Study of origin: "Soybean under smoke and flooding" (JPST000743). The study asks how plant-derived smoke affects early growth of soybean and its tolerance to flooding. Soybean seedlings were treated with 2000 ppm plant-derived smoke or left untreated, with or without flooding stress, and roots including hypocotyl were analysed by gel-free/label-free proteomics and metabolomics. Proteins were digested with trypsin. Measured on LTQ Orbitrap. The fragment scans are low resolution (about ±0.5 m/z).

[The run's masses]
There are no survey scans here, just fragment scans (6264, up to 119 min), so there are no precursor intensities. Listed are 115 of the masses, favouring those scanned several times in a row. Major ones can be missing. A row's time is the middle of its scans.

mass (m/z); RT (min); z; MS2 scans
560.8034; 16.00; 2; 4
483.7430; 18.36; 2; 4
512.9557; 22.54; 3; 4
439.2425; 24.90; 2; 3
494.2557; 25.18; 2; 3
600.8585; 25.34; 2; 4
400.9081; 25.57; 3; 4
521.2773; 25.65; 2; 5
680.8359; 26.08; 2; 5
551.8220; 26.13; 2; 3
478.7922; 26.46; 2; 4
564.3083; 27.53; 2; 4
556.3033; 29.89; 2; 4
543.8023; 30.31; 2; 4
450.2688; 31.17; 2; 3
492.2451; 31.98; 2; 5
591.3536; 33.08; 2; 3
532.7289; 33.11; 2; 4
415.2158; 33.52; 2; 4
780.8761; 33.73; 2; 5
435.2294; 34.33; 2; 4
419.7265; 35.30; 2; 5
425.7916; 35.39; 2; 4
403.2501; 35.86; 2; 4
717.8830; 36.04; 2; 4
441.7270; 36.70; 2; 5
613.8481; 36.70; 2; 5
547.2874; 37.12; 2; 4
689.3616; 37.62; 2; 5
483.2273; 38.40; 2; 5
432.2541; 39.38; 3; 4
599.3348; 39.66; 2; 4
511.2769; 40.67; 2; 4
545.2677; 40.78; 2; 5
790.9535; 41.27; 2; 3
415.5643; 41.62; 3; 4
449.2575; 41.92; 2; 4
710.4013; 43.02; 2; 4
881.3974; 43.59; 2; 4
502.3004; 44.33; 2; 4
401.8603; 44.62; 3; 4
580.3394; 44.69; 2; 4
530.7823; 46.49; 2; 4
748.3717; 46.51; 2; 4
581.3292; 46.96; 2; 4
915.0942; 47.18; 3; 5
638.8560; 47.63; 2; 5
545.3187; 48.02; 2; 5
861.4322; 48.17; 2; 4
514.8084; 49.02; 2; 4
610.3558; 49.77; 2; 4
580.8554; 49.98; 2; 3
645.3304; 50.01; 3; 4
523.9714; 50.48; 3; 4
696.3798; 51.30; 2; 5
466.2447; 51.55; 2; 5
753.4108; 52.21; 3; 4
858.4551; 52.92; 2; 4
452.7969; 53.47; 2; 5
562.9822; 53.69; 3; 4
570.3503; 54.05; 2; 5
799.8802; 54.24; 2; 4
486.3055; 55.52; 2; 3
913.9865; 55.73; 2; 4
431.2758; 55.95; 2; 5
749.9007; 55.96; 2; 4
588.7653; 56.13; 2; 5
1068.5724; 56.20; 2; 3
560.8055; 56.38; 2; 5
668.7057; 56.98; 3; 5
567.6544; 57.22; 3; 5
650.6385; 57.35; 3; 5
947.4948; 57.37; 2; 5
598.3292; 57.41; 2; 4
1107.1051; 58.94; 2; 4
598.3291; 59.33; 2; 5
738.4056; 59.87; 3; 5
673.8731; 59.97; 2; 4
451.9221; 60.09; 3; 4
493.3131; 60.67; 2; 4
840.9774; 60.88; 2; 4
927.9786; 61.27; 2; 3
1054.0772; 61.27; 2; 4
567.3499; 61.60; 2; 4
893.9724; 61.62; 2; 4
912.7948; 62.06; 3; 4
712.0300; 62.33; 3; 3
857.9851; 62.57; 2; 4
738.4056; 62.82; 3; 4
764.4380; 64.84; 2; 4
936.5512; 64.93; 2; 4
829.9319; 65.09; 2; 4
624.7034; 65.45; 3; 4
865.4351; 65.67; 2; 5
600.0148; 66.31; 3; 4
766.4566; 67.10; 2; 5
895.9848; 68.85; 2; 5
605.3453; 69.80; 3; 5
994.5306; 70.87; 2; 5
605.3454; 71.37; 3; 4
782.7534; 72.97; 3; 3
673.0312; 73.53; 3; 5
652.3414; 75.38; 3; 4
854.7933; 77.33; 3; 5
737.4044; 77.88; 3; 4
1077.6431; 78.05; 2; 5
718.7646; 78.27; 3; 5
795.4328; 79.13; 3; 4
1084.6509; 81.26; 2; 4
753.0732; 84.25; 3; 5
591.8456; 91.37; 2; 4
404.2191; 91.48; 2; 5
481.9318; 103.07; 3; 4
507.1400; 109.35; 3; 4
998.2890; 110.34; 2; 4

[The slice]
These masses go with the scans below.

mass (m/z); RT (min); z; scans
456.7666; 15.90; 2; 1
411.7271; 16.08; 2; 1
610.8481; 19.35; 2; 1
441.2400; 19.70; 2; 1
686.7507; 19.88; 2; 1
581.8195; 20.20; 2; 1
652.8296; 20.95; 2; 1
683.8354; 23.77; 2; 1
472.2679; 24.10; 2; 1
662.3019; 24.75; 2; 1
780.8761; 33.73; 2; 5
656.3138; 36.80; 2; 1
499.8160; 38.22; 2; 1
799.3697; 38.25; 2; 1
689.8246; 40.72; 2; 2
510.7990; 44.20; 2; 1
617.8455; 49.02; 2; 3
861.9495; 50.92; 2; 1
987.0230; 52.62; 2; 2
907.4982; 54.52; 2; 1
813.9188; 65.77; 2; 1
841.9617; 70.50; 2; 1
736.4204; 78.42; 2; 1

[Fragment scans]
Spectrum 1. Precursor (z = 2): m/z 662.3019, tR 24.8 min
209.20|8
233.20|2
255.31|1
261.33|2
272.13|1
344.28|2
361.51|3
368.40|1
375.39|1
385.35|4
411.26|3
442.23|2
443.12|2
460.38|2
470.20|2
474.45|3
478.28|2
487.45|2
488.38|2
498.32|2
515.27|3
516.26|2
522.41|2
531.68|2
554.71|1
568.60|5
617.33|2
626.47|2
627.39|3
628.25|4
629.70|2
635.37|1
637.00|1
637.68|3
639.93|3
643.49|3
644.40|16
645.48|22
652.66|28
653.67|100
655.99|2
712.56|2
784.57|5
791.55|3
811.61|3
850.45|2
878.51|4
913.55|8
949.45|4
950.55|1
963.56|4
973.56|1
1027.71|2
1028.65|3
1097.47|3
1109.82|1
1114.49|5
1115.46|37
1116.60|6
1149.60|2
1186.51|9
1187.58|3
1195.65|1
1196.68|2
Interpretation: HASDEFYLGER
Confidence: high
Annotation: b2 = 209.20 | y3 = 361.51 | b4 = 411.26 | y4 = 474.45 | precursor-H2O^2+ = 653.67 | y6 = 784.57 | y7 = 913.55 | b8 = 963.56 | y8 = 1028.65 | y9-H2O = 1097.47 | y9 = 1115.46 | y9 isotope = 1116.60 | b10 = 1149.60 | y10 = 1186.51 | y10 isotope = 1187.58

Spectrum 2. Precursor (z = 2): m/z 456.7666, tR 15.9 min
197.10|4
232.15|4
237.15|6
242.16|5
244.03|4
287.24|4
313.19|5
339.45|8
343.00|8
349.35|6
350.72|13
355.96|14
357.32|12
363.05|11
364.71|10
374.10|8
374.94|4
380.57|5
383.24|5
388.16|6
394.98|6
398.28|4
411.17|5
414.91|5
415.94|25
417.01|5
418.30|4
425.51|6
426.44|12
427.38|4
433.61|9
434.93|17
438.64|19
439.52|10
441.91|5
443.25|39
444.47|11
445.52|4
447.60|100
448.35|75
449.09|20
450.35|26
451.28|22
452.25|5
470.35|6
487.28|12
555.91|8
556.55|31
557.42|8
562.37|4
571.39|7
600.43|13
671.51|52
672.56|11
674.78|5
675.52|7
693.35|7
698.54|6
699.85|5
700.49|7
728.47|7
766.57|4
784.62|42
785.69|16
Interpretation: KIDIPNGR
Confidence: high
Annotation: y2 = 232.15 | b3-H2O = 339.45 | b3 = 357.32 | y4-NH3 = 426.44 | y4-NH3 isotope = 427.38 | y4 = 443.25 | precursor-H2O^2+ = 447.60 | b4 = 470.35 | y5 = 556.55 | y5 isotope = 557.42 | y6 = 671.51 | y6 isotope = 672.56 | y7-H2O = 766.57 | y7 = 784.62 | y7 isotope = 785.69

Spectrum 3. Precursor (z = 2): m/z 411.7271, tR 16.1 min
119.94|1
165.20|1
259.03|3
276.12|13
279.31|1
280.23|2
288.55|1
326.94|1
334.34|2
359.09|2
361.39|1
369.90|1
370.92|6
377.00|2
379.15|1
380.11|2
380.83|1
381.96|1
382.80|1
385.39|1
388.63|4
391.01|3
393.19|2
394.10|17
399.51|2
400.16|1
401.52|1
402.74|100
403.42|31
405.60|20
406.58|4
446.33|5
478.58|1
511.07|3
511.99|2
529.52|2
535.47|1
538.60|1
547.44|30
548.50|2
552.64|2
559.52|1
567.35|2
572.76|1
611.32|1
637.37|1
Interpretation: FQTSAIR
Confidence: fairly high
Annotation: b2-NH3 = 259.03 | b2 = 276.12 | precursor-H2O^2+ = 402.74 | y5 = 547.44 | y5 isotope = 548.50

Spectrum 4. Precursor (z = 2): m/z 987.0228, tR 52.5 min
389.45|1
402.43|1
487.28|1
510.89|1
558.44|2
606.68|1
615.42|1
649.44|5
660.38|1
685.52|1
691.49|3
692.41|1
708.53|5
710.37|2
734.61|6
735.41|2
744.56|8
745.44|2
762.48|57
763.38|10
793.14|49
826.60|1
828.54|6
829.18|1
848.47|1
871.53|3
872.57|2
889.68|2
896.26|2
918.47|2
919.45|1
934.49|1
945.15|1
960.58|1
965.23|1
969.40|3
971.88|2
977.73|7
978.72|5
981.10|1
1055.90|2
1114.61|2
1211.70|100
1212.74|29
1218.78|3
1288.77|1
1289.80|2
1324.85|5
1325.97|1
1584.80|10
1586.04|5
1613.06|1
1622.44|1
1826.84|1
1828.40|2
Interpretation: LGFAPYLPPVEEGANSALK
Confidence: high
Annotation: b6 = 649.44 | y7 = 660.38 | a7 = 734.61 | b7 = 762.48 | b7 isotope = 763.38 | y15^2+ = 793.14 | y16^2+ = 828.54 | y11 = 1114.61 | y12 = 1211.70 | y12 isotope = 1212.74 | y13 = 1324.85 | y13 isotope = 1325.97 | y15 = 1584.80

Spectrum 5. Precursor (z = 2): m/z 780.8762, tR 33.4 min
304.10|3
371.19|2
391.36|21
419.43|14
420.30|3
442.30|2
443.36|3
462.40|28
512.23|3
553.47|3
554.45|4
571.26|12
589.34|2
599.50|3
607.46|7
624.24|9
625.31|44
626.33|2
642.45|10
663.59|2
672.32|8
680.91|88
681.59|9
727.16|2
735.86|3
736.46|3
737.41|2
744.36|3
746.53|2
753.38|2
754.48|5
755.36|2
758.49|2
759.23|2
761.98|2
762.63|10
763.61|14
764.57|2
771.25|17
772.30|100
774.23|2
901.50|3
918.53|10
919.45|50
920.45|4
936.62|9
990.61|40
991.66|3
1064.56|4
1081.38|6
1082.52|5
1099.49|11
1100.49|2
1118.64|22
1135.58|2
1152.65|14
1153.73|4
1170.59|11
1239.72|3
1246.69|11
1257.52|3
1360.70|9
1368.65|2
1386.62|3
Interpretation: TVNQQAFFYASER
Confidence: high
Annotation: y2 = 304.10 | y3 = 391.36 | b4 = 443.36 | y4 = 462.40 | b5-H2O = 553.47 | b5-NH3 = 554.45 | b5 = 571.26 | y5-H2O = 607.46 | b6-H2O or y10^2+ = 624.24 | y5 = 625.31 | y5 isotope = 626.33 | b6 = 642.45 | y11^2+ = 680.91 | y6-H2O = 754.48 | y7-H2O = 901.50 | b8-H2O = 918.53 | y7 = 919.45 | y7 isotope = 920.45 | b8 = 936.62 | y8 = 990.61 | y8 isotope = 991.66 | b9 = 1099.49 | y9 = 1118.64 | b10-H2O = 1152.65 | b10 = 1170.59 | b11-H2O = 1239.72 | y10 = 1246.69 | b11 = 1257.52 | y11 = 1360.70 | b12-H2O = 1368.65 | b12 = 1386.62

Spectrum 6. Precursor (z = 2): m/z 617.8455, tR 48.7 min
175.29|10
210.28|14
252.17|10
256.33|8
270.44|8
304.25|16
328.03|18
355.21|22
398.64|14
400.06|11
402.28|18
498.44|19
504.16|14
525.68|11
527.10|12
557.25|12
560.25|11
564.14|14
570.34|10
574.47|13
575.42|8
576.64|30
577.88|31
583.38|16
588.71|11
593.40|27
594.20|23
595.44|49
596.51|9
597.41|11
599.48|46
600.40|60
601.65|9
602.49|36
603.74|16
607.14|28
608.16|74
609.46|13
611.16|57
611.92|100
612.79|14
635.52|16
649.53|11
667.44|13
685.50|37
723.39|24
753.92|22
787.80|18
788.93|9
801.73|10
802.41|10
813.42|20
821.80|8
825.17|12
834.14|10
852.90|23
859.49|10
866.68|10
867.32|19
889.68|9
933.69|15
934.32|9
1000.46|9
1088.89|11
Interpretation: no reliable match

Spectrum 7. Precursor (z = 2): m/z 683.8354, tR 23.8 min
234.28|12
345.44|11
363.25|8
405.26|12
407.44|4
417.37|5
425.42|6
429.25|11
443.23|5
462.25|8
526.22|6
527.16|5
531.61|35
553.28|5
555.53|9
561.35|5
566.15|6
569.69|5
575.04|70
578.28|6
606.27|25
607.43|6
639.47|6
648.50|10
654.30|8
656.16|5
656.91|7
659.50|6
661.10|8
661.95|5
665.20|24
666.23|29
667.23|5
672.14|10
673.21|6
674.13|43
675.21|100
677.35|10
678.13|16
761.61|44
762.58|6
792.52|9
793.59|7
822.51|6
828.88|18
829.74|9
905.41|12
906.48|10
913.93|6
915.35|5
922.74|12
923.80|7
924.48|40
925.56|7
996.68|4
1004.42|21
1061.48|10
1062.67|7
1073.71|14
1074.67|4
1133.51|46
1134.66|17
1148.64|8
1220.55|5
Interpretation: AFSHYGEIVESK
Confidence: high
Annotation: y2 = 234.28 | y3 = 363.25 | b4 = 443.23 | y4 = 462.25 | y9^2+ = 531.61 | y10^2+ = 575.04 | a5 = 578.28 | b5 = 606.27 | b5 isotope = 607.43 | y11^2+ = 648.50 | precursor-H2O^2+ = 675.21 | y7 = 761.61 | y7 isotope = 762.58 | b8 = 905.41 | y8 = 924.48 | y8 isotope = 925.56 | b9 = 1004.42 | y9 = 1061.48 | y9 isotope = 1062.67 | b10 = 1133.51 | b10 isotope = 1134.66 | y10 = 1148.64 | b11 = 1220.55

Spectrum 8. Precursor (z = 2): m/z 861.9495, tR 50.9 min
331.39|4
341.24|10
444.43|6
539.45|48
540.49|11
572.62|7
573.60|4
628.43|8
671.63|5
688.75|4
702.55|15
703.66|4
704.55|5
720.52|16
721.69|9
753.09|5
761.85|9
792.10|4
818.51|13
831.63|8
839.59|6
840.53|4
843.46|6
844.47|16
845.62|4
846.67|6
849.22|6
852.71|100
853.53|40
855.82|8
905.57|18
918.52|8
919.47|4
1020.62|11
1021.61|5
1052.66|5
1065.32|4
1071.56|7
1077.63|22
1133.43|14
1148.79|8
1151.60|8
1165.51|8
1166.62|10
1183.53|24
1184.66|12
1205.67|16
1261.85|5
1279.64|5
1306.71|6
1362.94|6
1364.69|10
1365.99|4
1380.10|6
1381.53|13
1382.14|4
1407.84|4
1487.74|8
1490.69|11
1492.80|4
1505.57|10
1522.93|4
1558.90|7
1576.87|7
Interpretation: TVDTTGAGDSFVGALLAK
Confidence: high
Annotation: y3 = 331.39 | y4 = 444.43 | y11^2+ = 539.45 | b7-H2O = 628.43 | y7 = 671.63 | y15^2+ = 704.55 | y16^2+ = 761.85 | y8 = 818.51 | precursor-H2O^2+ = 852.71 | y9 = 905.57 | y10 = 1020.62 | y10 isotope = 1021.61 | y11 = 1077.63 | b12-H2O = 1133.43 | y12 = 1148.79 | b12 = 1151.60 | y13 = 1205.67 | b14 = 1279.64 | y14 = 1306.71 | a15 = 1364.69 | y15 = 1407.84 | b16-H2O = 1487.74 | y16 = 1522.93 | b17-H2O = 1558.90 | b17 = 1576.87

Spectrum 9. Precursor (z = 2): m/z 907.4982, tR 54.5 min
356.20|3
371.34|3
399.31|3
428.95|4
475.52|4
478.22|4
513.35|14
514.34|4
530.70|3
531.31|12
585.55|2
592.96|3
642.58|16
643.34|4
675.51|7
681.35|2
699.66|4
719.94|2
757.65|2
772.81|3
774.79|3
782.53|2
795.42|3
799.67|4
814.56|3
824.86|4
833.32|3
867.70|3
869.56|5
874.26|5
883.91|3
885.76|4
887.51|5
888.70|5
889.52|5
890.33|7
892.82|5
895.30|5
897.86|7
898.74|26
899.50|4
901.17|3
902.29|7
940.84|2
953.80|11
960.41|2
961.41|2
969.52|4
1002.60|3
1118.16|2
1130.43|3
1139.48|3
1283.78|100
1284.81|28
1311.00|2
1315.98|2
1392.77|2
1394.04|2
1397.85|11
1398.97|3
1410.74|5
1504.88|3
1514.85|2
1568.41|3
Interpretation: ESSLNPPTTIVSIALGSK
Confidence: fairly high
Annotation: b4-H2O = 399.31 | b5-H2O = 513.35 | b5 = 531.31 | y13^2+ = 642.58 | y7 = 675.51 | y16^2+ = 799.67 | y9-H2O = 869.56 | y9 = 887.51 | precursor-H2O^2+ = 898.74 | b11 = 1139.48 | y13 = 1283.78 | y13 isotope = 1284.81 | b14-H2O = 1392.77 | y14 = 1397.85 | y14 isotope = 1398.97 | b14 = 1410.74

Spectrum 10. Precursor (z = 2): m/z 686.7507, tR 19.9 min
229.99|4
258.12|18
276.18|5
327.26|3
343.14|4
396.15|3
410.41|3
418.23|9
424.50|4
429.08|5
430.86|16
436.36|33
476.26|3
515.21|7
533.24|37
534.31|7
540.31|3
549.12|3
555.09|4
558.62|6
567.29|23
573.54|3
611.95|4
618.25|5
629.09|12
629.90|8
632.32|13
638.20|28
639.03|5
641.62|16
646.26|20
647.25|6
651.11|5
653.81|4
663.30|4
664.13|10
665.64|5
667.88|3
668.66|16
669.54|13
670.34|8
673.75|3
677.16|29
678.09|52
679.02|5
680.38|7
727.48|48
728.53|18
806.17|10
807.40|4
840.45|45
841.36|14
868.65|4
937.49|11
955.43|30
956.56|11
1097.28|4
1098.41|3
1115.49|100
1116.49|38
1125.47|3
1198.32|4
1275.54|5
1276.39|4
Interpretation: PC[Carbamidomethyl]C[Carbamidomethyl]DLC[Carbamidomethyl]MC[Carbamidomethyl]TR
Confidence: high
Annotation: b2 = 258.12 | y2 = 276.18 | b3 = 418.23 | y3 = 436.36 | b4-H2O = 515.21 | b4 = 533.24 | b4 isotope = 534.31 | y4 = 567.29 | y9^2+ = 638.20 | b5 = 646.26 | b5 isotope = 647.25 | precursor-H2O^2+ = 678.09 | y5 = 727.48 | y5 isotope = 728.53 | y6 = 840.45 | y6 isotope = 841.36 | y7-H2O or b7 = 937.49 | y7 = 955.43 | y7 isotope = 956.56 | y8 = 1115.49 | y8 isotope = 1116.49 | b9 = 1198.32 | y9 = 1275.54 | y9 isotope = 1276.39

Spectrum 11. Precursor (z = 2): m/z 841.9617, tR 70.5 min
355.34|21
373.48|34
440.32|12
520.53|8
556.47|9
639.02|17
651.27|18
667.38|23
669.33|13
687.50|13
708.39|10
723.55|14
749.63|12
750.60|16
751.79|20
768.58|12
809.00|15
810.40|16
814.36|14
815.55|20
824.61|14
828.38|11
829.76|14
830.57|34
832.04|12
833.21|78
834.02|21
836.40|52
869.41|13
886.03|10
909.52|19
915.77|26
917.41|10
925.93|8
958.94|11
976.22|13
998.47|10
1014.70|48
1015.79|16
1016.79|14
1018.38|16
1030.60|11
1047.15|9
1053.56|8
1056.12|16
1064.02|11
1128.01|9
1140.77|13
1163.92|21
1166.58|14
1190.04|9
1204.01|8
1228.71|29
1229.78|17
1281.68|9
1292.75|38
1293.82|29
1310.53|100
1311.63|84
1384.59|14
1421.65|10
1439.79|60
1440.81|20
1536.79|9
Interpretation: GQIGVTIVTFFFEPK
Confidence: high
Annotation: y3-H2O = 355.34 | y3 = 373.48 | y4 = 520.53 | b6 = 556.47 | y5 = 667.38 | b7 = 669.33 | y13^2+ = 749.63 | b8-H2O = 750.60 | b8 = 768.58 | y6 = 814.36 | precursor-H2O^2+ = 833.21 | y7 = 915.77 | y8 = 1014.70 | y8 isotope = 1015.79 | b11 = 1163.92 | y10 = 1228.71 | y10 isotope = 1229.78 | b12-H2O = 1292.75 | b12 = 1310.53 | b12 isotope = 1311.63 | b13 = 1439.79 | b13 isotope = 1440.81 | b14 = 1536.79

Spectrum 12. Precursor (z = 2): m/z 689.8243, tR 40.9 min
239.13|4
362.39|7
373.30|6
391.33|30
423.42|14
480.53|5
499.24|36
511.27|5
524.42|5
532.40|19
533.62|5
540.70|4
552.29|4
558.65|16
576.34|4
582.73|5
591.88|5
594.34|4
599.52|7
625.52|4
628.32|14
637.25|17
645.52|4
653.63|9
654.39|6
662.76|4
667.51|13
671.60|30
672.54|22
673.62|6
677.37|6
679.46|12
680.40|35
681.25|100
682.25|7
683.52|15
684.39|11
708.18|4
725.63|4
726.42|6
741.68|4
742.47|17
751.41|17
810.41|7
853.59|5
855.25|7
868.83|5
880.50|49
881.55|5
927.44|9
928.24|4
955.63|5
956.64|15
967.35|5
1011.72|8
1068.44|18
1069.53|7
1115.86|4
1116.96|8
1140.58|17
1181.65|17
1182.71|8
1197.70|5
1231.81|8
Interpretation: HWVTLNEPYGY
Confidence: high
Annotation: y2 = 239.13 | b3 = 423.42 | y4 = 499.24 | b4 = 524.42 | y5 = 628.32 | b5 = 637.25 | precursor-H2O^2+ = 681.25 | y6 = 742.47 | b6 = 751.41 | b7 = 880.50 | b7 isotope = 881.55 | y8 = 956.64 | b9 = 1140.58 | b10 = 1197.70

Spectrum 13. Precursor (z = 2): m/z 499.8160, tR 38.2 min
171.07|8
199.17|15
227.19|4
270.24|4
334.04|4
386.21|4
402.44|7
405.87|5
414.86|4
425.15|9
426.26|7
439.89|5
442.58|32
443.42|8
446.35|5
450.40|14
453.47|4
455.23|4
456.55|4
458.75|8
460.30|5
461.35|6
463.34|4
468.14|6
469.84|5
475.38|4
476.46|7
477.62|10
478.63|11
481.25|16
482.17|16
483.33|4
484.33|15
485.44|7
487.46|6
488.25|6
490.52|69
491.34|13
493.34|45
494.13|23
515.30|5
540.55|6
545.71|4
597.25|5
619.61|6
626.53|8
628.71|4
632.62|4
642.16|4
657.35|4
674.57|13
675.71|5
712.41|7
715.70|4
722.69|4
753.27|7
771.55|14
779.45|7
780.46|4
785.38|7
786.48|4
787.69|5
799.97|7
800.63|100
Interpretation: VVGDLIGVVK
Confidence: medium
Annotation: a2 = 171.07 | b2 = 199.17 | y4 = 402.44 | y9^2+ = 450.40 | b5 = 484.33 | precursor-H2O^2+ = 490.52 | y5 = 515.30 | b6 = 597.25 | y8 = 800.63

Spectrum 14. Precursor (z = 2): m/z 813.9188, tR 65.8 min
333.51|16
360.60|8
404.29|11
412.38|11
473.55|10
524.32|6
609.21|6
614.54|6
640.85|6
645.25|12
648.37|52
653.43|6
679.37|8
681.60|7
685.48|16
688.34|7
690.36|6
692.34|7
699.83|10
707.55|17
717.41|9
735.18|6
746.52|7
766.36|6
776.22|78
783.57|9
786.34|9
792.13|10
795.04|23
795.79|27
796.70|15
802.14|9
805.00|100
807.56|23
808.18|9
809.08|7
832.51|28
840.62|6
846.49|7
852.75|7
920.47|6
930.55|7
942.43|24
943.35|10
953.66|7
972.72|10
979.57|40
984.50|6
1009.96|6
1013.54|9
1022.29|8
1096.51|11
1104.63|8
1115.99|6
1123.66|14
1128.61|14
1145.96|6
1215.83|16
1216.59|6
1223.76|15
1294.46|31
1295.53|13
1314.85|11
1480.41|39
Interpretation: GAALVSDAFFPFAWK
Confidence: high
Annotation: y2 = 333.51 | y3 = 404.29 | b5 = 412.38 | b7 = 614.54 | y5 = 648.37 | b8 = 685.48 | precursor-H2O^2+ = 805.00 | b9 = 832.51 | y7 = 942.43 | y7 isotope = 943.35 | b10 = 979.57 | y8 = 1013.54 | y9 = 1128.61 | y10 = 1215.83 | b12 = 1223.76 | b13 = 1294.46 | b13 isotope = 1295.53 | y11 = 1314.85

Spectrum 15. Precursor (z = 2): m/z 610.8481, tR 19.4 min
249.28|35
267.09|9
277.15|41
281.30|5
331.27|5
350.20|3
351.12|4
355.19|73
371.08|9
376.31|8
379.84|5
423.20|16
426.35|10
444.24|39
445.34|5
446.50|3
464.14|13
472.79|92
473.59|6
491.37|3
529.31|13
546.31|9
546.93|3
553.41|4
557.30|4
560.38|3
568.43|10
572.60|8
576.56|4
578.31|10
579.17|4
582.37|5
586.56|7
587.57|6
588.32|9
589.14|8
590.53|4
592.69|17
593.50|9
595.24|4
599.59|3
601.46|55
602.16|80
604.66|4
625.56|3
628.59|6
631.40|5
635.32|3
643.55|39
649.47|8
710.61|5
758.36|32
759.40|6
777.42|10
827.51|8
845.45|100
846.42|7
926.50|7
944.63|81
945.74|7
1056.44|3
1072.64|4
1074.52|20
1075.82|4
Interpretation: YLVSDAKPTVK
Confidence: high
Annotation: a2 = 249.28 | b2 = 277.15 | b3 = 376.31 | y7^2+ = 379.84 | y8^2+ = 423.20 | y4-H2O = 426.35 | y4 = 444.24 | y9^2+ = 472.79 | b5-H2O = 560.38 | b5 = 578.31 | b5 isotope = 579.17 | precursor-H2O^2+ = 602.16 | b6-H2O = 631.40 | y6 = 643.55 | y7 = 758.36 | b7 = 777.42 | y8-H2O = 827.51 | y8 = 845.45 | y9-H2O = 926.50 | y9 = 944.63 | y9 isotope = 945.74 | b10 = 1074.52

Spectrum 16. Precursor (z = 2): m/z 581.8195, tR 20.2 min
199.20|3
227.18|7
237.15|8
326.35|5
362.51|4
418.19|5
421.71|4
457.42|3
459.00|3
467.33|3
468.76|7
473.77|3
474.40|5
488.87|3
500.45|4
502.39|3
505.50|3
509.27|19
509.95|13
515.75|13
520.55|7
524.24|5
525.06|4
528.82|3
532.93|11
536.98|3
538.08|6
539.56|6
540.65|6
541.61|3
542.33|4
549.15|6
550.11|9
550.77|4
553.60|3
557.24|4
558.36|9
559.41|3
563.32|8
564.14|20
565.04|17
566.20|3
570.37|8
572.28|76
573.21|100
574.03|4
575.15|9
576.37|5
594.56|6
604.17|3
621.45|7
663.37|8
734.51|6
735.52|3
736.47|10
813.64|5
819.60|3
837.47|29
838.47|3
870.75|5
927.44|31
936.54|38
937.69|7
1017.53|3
Interpretation: LLVTDTGTSAGK
Confidence: high
Annotation: a2 = 199.20 | b2 = 227.18 | b3 = 326.35 | y6-H2O = 502.39 | b5 = 542.33 | precursor-H2O^2+ = 573.21 | y7 = 621.45 | y8 = 736.47 | y9 = 837.47 | y9 isotope = 838.47 | y10 = 936.54 | y10 isotope = 937.69

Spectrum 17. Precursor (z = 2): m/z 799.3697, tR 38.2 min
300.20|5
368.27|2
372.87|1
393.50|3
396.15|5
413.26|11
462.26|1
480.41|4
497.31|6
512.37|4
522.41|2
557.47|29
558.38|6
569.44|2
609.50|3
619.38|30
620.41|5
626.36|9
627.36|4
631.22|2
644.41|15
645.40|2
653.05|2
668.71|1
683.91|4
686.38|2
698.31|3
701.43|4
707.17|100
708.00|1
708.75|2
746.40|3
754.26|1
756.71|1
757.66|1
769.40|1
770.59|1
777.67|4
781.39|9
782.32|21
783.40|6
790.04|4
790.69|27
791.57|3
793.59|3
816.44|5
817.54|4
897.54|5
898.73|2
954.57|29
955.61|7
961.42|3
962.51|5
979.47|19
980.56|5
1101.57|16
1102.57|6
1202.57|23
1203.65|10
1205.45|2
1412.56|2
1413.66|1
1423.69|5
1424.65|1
Interpretation: ANPITFGDYPESMR
Confidence: high
Annotation: a4 = 368.27 | b4 = 396.15 | b5-NH3 = 480.41 | b5 = 497.31 | y5 = 619.38 | y5 isotope = 620.41 | b6-H2O = 626.36 | b6 = 644.41 | b6 isotope = 645.40 | b7 = 701.43 | y12^2+ = 707.17 | y6 = 782.32 | y6 isotope = 783.40 | precursor-H2O^2+ = 790.69 | b8 = 816.44 | y7 = 897.54 | y7 isotope = 898.73 | y8 = 954.57 | y8 isotope = 955.61 | b9-H2O = 961.42 | b9-NH3 = 962.51 | b9 = 979.47 | b9 isotope = 980.56 | y9 = 1101.57 | y9 isotope = 1102.57 | y10 = 1202.57 | y10 isotope = 1203.65 | b13 = 1423.69 | b13 isotope = 1424.65

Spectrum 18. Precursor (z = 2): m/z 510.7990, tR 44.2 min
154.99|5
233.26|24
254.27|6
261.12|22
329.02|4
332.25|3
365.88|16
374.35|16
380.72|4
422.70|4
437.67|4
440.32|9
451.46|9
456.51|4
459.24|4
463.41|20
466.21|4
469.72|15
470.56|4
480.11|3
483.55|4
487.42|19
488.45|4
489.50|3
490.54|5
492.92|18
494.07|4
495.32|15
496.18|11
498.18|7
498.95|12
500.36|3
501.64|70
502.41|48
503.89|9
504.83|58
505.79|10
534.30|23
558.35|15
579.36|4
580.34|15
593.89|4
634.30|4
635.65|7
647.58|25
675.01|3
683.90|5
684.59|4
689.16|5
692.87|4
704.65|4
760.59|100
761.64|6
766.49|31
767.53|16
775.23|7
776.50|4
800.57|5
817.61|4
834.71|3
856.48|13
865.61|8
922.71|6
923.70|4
Interpretation: FILLAMQGK
Confidence: high
Annotation: a2 = 233.26 | b2 = 261.12 | y3 = 332.25 | b3 = 374.35 | y4 = 463.41 | b4 = 487.42 | b4 isotope = 488.45 | precursor-H2O^2+ = 501.64 | y5 = 534.30 | b5 = 558.35 | y6 = 647.58 | y7 = 760.59 | y7 isotope = 761.64 | b7-NH3 = 800.57 | b7 = 817.61 | b8-H2O or y8-NH3 = 856.48

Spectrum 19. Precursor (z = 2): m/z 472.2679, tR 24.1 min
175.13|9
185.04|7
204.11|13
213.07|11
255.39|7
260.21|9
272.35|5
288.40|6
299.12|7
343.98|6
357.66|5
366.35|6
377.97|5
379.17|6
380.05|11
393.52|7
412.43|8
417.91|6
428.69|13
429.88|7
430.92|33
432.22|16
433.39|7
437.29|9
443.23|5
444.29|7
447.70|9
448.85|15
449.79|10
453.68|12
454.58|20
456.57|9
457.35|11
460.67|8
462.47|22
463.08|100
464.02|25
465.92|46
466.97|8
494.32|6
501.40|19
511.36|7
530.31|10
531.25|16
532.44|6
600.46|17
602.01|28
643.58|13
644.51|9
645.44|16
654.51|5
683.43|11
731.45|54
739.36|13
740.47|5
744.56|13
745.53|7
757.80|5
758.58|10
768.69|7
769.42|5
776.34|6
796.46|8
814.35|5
Interpretation: SPLNVVEGK picked at isotope +1
Confidence: high
Annotation: b2 = 185.04 | y2 = 204.11 | y4 = 432.22 | y4 isotope = 433.39 | precursor-H2O^2+ = 463.08 | b5-NH3 = 494.32 | b5 = 511.36 | y5 = 531.25 | y5 isotope = 532.44 | y6 = 645.44 | b7 = 739.36 | b8 = 796.46

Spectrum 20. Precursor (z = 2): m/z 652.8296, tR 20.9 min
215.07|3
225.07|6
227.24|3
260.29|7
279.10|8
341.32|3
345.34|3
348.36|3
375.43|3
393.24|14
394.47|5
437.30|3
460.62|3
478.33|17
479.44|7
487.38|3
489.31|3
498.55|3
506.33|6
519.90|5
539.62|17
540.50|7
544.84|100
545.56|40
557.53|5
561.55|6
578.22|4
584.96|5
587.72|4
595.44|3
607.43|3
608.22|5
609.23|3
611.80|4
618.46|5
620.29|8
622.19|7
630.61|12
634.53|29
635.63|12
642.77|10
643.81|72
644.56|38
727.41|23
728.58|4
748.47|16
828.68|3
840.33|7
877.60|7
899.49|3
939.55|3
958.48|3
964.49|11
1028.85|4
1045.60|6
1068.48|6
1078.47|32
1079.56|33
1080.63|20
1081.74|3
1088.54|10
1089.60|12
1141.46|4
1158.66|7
Interpretation: ILNSEQC[Carbamidomethyl]AELK
Confidence: high
Annotation: b2 = 227.24 | y2 = 260.29 | b3 = 341.32 | y9^2+ or b5-H2O = 539.62 | b5 = 557.53 | y5 = 620.29 | precursor-H2O^2+ = 643.81 | y6 = 748.47 | y7 = 877.60 | b8-NH3 = 899.49 | y8 = 964.49 | b9 = 1045.60 | y9 = 1078.47 | b10 = 1158.66

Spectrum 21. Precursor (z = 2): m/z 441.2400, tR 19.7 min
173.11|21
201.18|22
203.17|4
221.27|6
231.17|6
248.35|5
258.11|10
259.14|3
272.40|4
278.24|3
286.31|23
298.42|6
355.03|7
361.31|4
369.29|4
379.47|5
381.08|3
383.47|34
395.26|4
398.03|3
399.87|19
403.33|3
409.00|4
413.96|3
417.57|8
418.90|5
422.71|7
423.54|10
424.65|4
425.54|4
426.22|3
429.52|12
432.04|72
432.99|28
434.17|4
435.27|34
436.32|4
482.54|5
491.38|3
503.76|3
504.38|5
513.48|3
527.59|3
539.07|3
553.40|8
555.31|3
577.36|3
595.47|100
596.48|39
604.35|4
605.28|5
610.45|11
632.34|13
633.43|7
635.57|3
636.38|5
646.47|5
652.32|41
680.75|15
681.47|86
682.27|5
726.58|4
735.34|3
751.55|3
Interpretation: SLAQSFTK
Confidence: high
Annotation: a2 = 173.11 | b2 = 201.18 | y2-NH3 = 231.17 | y2 = 248.35 | y3 = 395.26 | precursor-H2O^2+ = 432.04 | y5 = 610.45 | y6 = 681.47 | b7 = 735.34

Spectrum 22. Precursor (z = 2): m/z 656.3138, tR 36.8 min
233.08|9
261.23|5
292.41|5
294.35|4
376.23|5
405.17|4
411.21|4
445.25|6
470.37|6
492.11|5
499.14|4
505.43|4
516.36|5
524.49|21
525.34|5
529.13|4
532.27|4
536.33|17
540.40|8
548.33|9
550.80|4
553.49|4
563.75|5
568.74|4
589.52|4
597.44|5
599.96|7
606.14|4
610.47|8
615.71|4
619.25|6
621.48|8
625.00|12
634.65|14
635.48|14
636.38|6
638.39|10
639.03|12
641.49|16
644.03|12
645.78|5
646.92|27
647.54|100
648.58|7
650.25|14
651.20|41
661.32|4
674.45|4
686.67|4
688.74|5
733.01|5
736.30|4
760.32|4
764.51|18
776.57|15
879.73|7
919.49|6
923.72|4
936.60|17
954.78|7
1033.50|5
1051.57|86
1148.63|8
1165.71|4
Interpretation: LFDGDIDNQFK
Confidence: high
Annotation: a2 = 233.08 | b2 = 261.23 | y2 = 294.35 | b3 = 376.23 | y4 = 536.33 | b5 = 548.33 | y10^2+ = 599.96 | precursor-H2O^2+ = 647.54 | y5 = 651.20 | b6 = 661.32 | y6 = 764.51 | b7 = 776.57 | y8-NH3 = 919.49 | y8 = 936.60 | y9-H2O = 1033.50 | y9 = 1051.57 | b10-NH3 = 1148.63 | b10 = 1165.71

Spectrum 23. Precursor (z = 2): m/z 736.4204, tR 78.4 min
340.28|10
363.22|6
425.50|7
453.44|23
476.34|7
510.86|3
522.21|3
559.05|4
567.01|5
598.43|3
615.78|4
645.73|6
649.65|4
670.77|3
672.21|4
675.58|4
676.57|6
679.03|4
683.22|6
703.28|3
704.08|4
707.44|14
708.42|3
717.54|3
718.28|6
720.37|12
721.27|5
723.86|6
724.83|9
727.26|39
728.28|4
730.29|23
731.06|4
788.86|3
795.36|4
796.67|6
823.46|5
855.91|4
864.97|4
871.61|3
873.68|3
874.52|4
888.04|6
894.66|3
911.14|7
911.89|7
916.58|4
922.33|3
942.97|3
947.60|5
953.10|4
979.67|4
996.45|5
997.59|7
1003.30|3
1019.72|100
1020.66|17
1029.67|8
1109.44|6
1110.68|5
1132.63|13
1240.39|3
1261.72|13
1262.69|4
Interpretation: PLELPVFSLLMGR
Confidence: high
Annotation: b3 = 340.28 | y3 = 363.22 | a4 = 425.50 | b4 = 453.44 | y4 = 476.34 | y6 = 676.57 | precursor-H2O^2+ = 727.26 | b7 = 796.67 | y7 = 823.46 | y9 = 1019.72 | y9 isotope = 1020.66 | y10 = 1132.63 | y11 = 1261.72 | y11 isotope = 1262.69

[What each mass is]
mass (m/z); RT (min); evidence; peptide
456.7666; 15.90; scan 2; KIDIPNGR
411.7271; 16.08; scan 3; FQTSAIR
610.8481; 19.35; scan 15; YLVSDAKPTVK
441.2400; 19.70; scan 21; SLAQSFTK
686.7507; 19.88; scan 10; PC[Carbamidomethyl]C[Carbamidomethyl]DLC[Carbamidomethyl]MC[Carbamidomethyl]TR
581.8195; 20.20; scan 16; LLVTDTGTSAGK
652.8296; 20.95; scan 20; ILNSEQC[Carbamidomethyl]AELK
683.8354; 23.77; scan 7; AFSHYGEIVESK
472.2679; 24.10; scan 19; SPLNVVEGK picked at isotope +1
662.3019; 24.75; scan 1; HASDEFYLGER
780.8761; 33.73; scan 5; TVNQQAFFYASER
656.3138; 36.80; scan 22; LFDGDIDNQFK
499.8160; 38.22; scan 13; VVGDLIGVVK (uncertain)
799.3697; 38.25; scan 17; ANPITFGDYPESMR
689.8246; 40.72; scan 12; HWVTLNEPYGY
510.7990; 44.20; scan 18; FILLAMQGK
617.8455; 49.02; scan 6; unassigned
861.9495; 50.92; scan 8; TVDTTGAGDSFVGALLAK
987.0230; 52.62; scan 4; LGFAPYLPPVEEGANSALK
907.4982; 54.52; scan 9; ESSLNPPTTIVSIALGSK
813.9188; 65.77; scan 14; GAALVSDAFFPFAWK
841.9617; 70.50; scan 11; GQIGVTIVTFFFEPK
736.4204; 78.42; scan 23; PLELPVFSLLMGR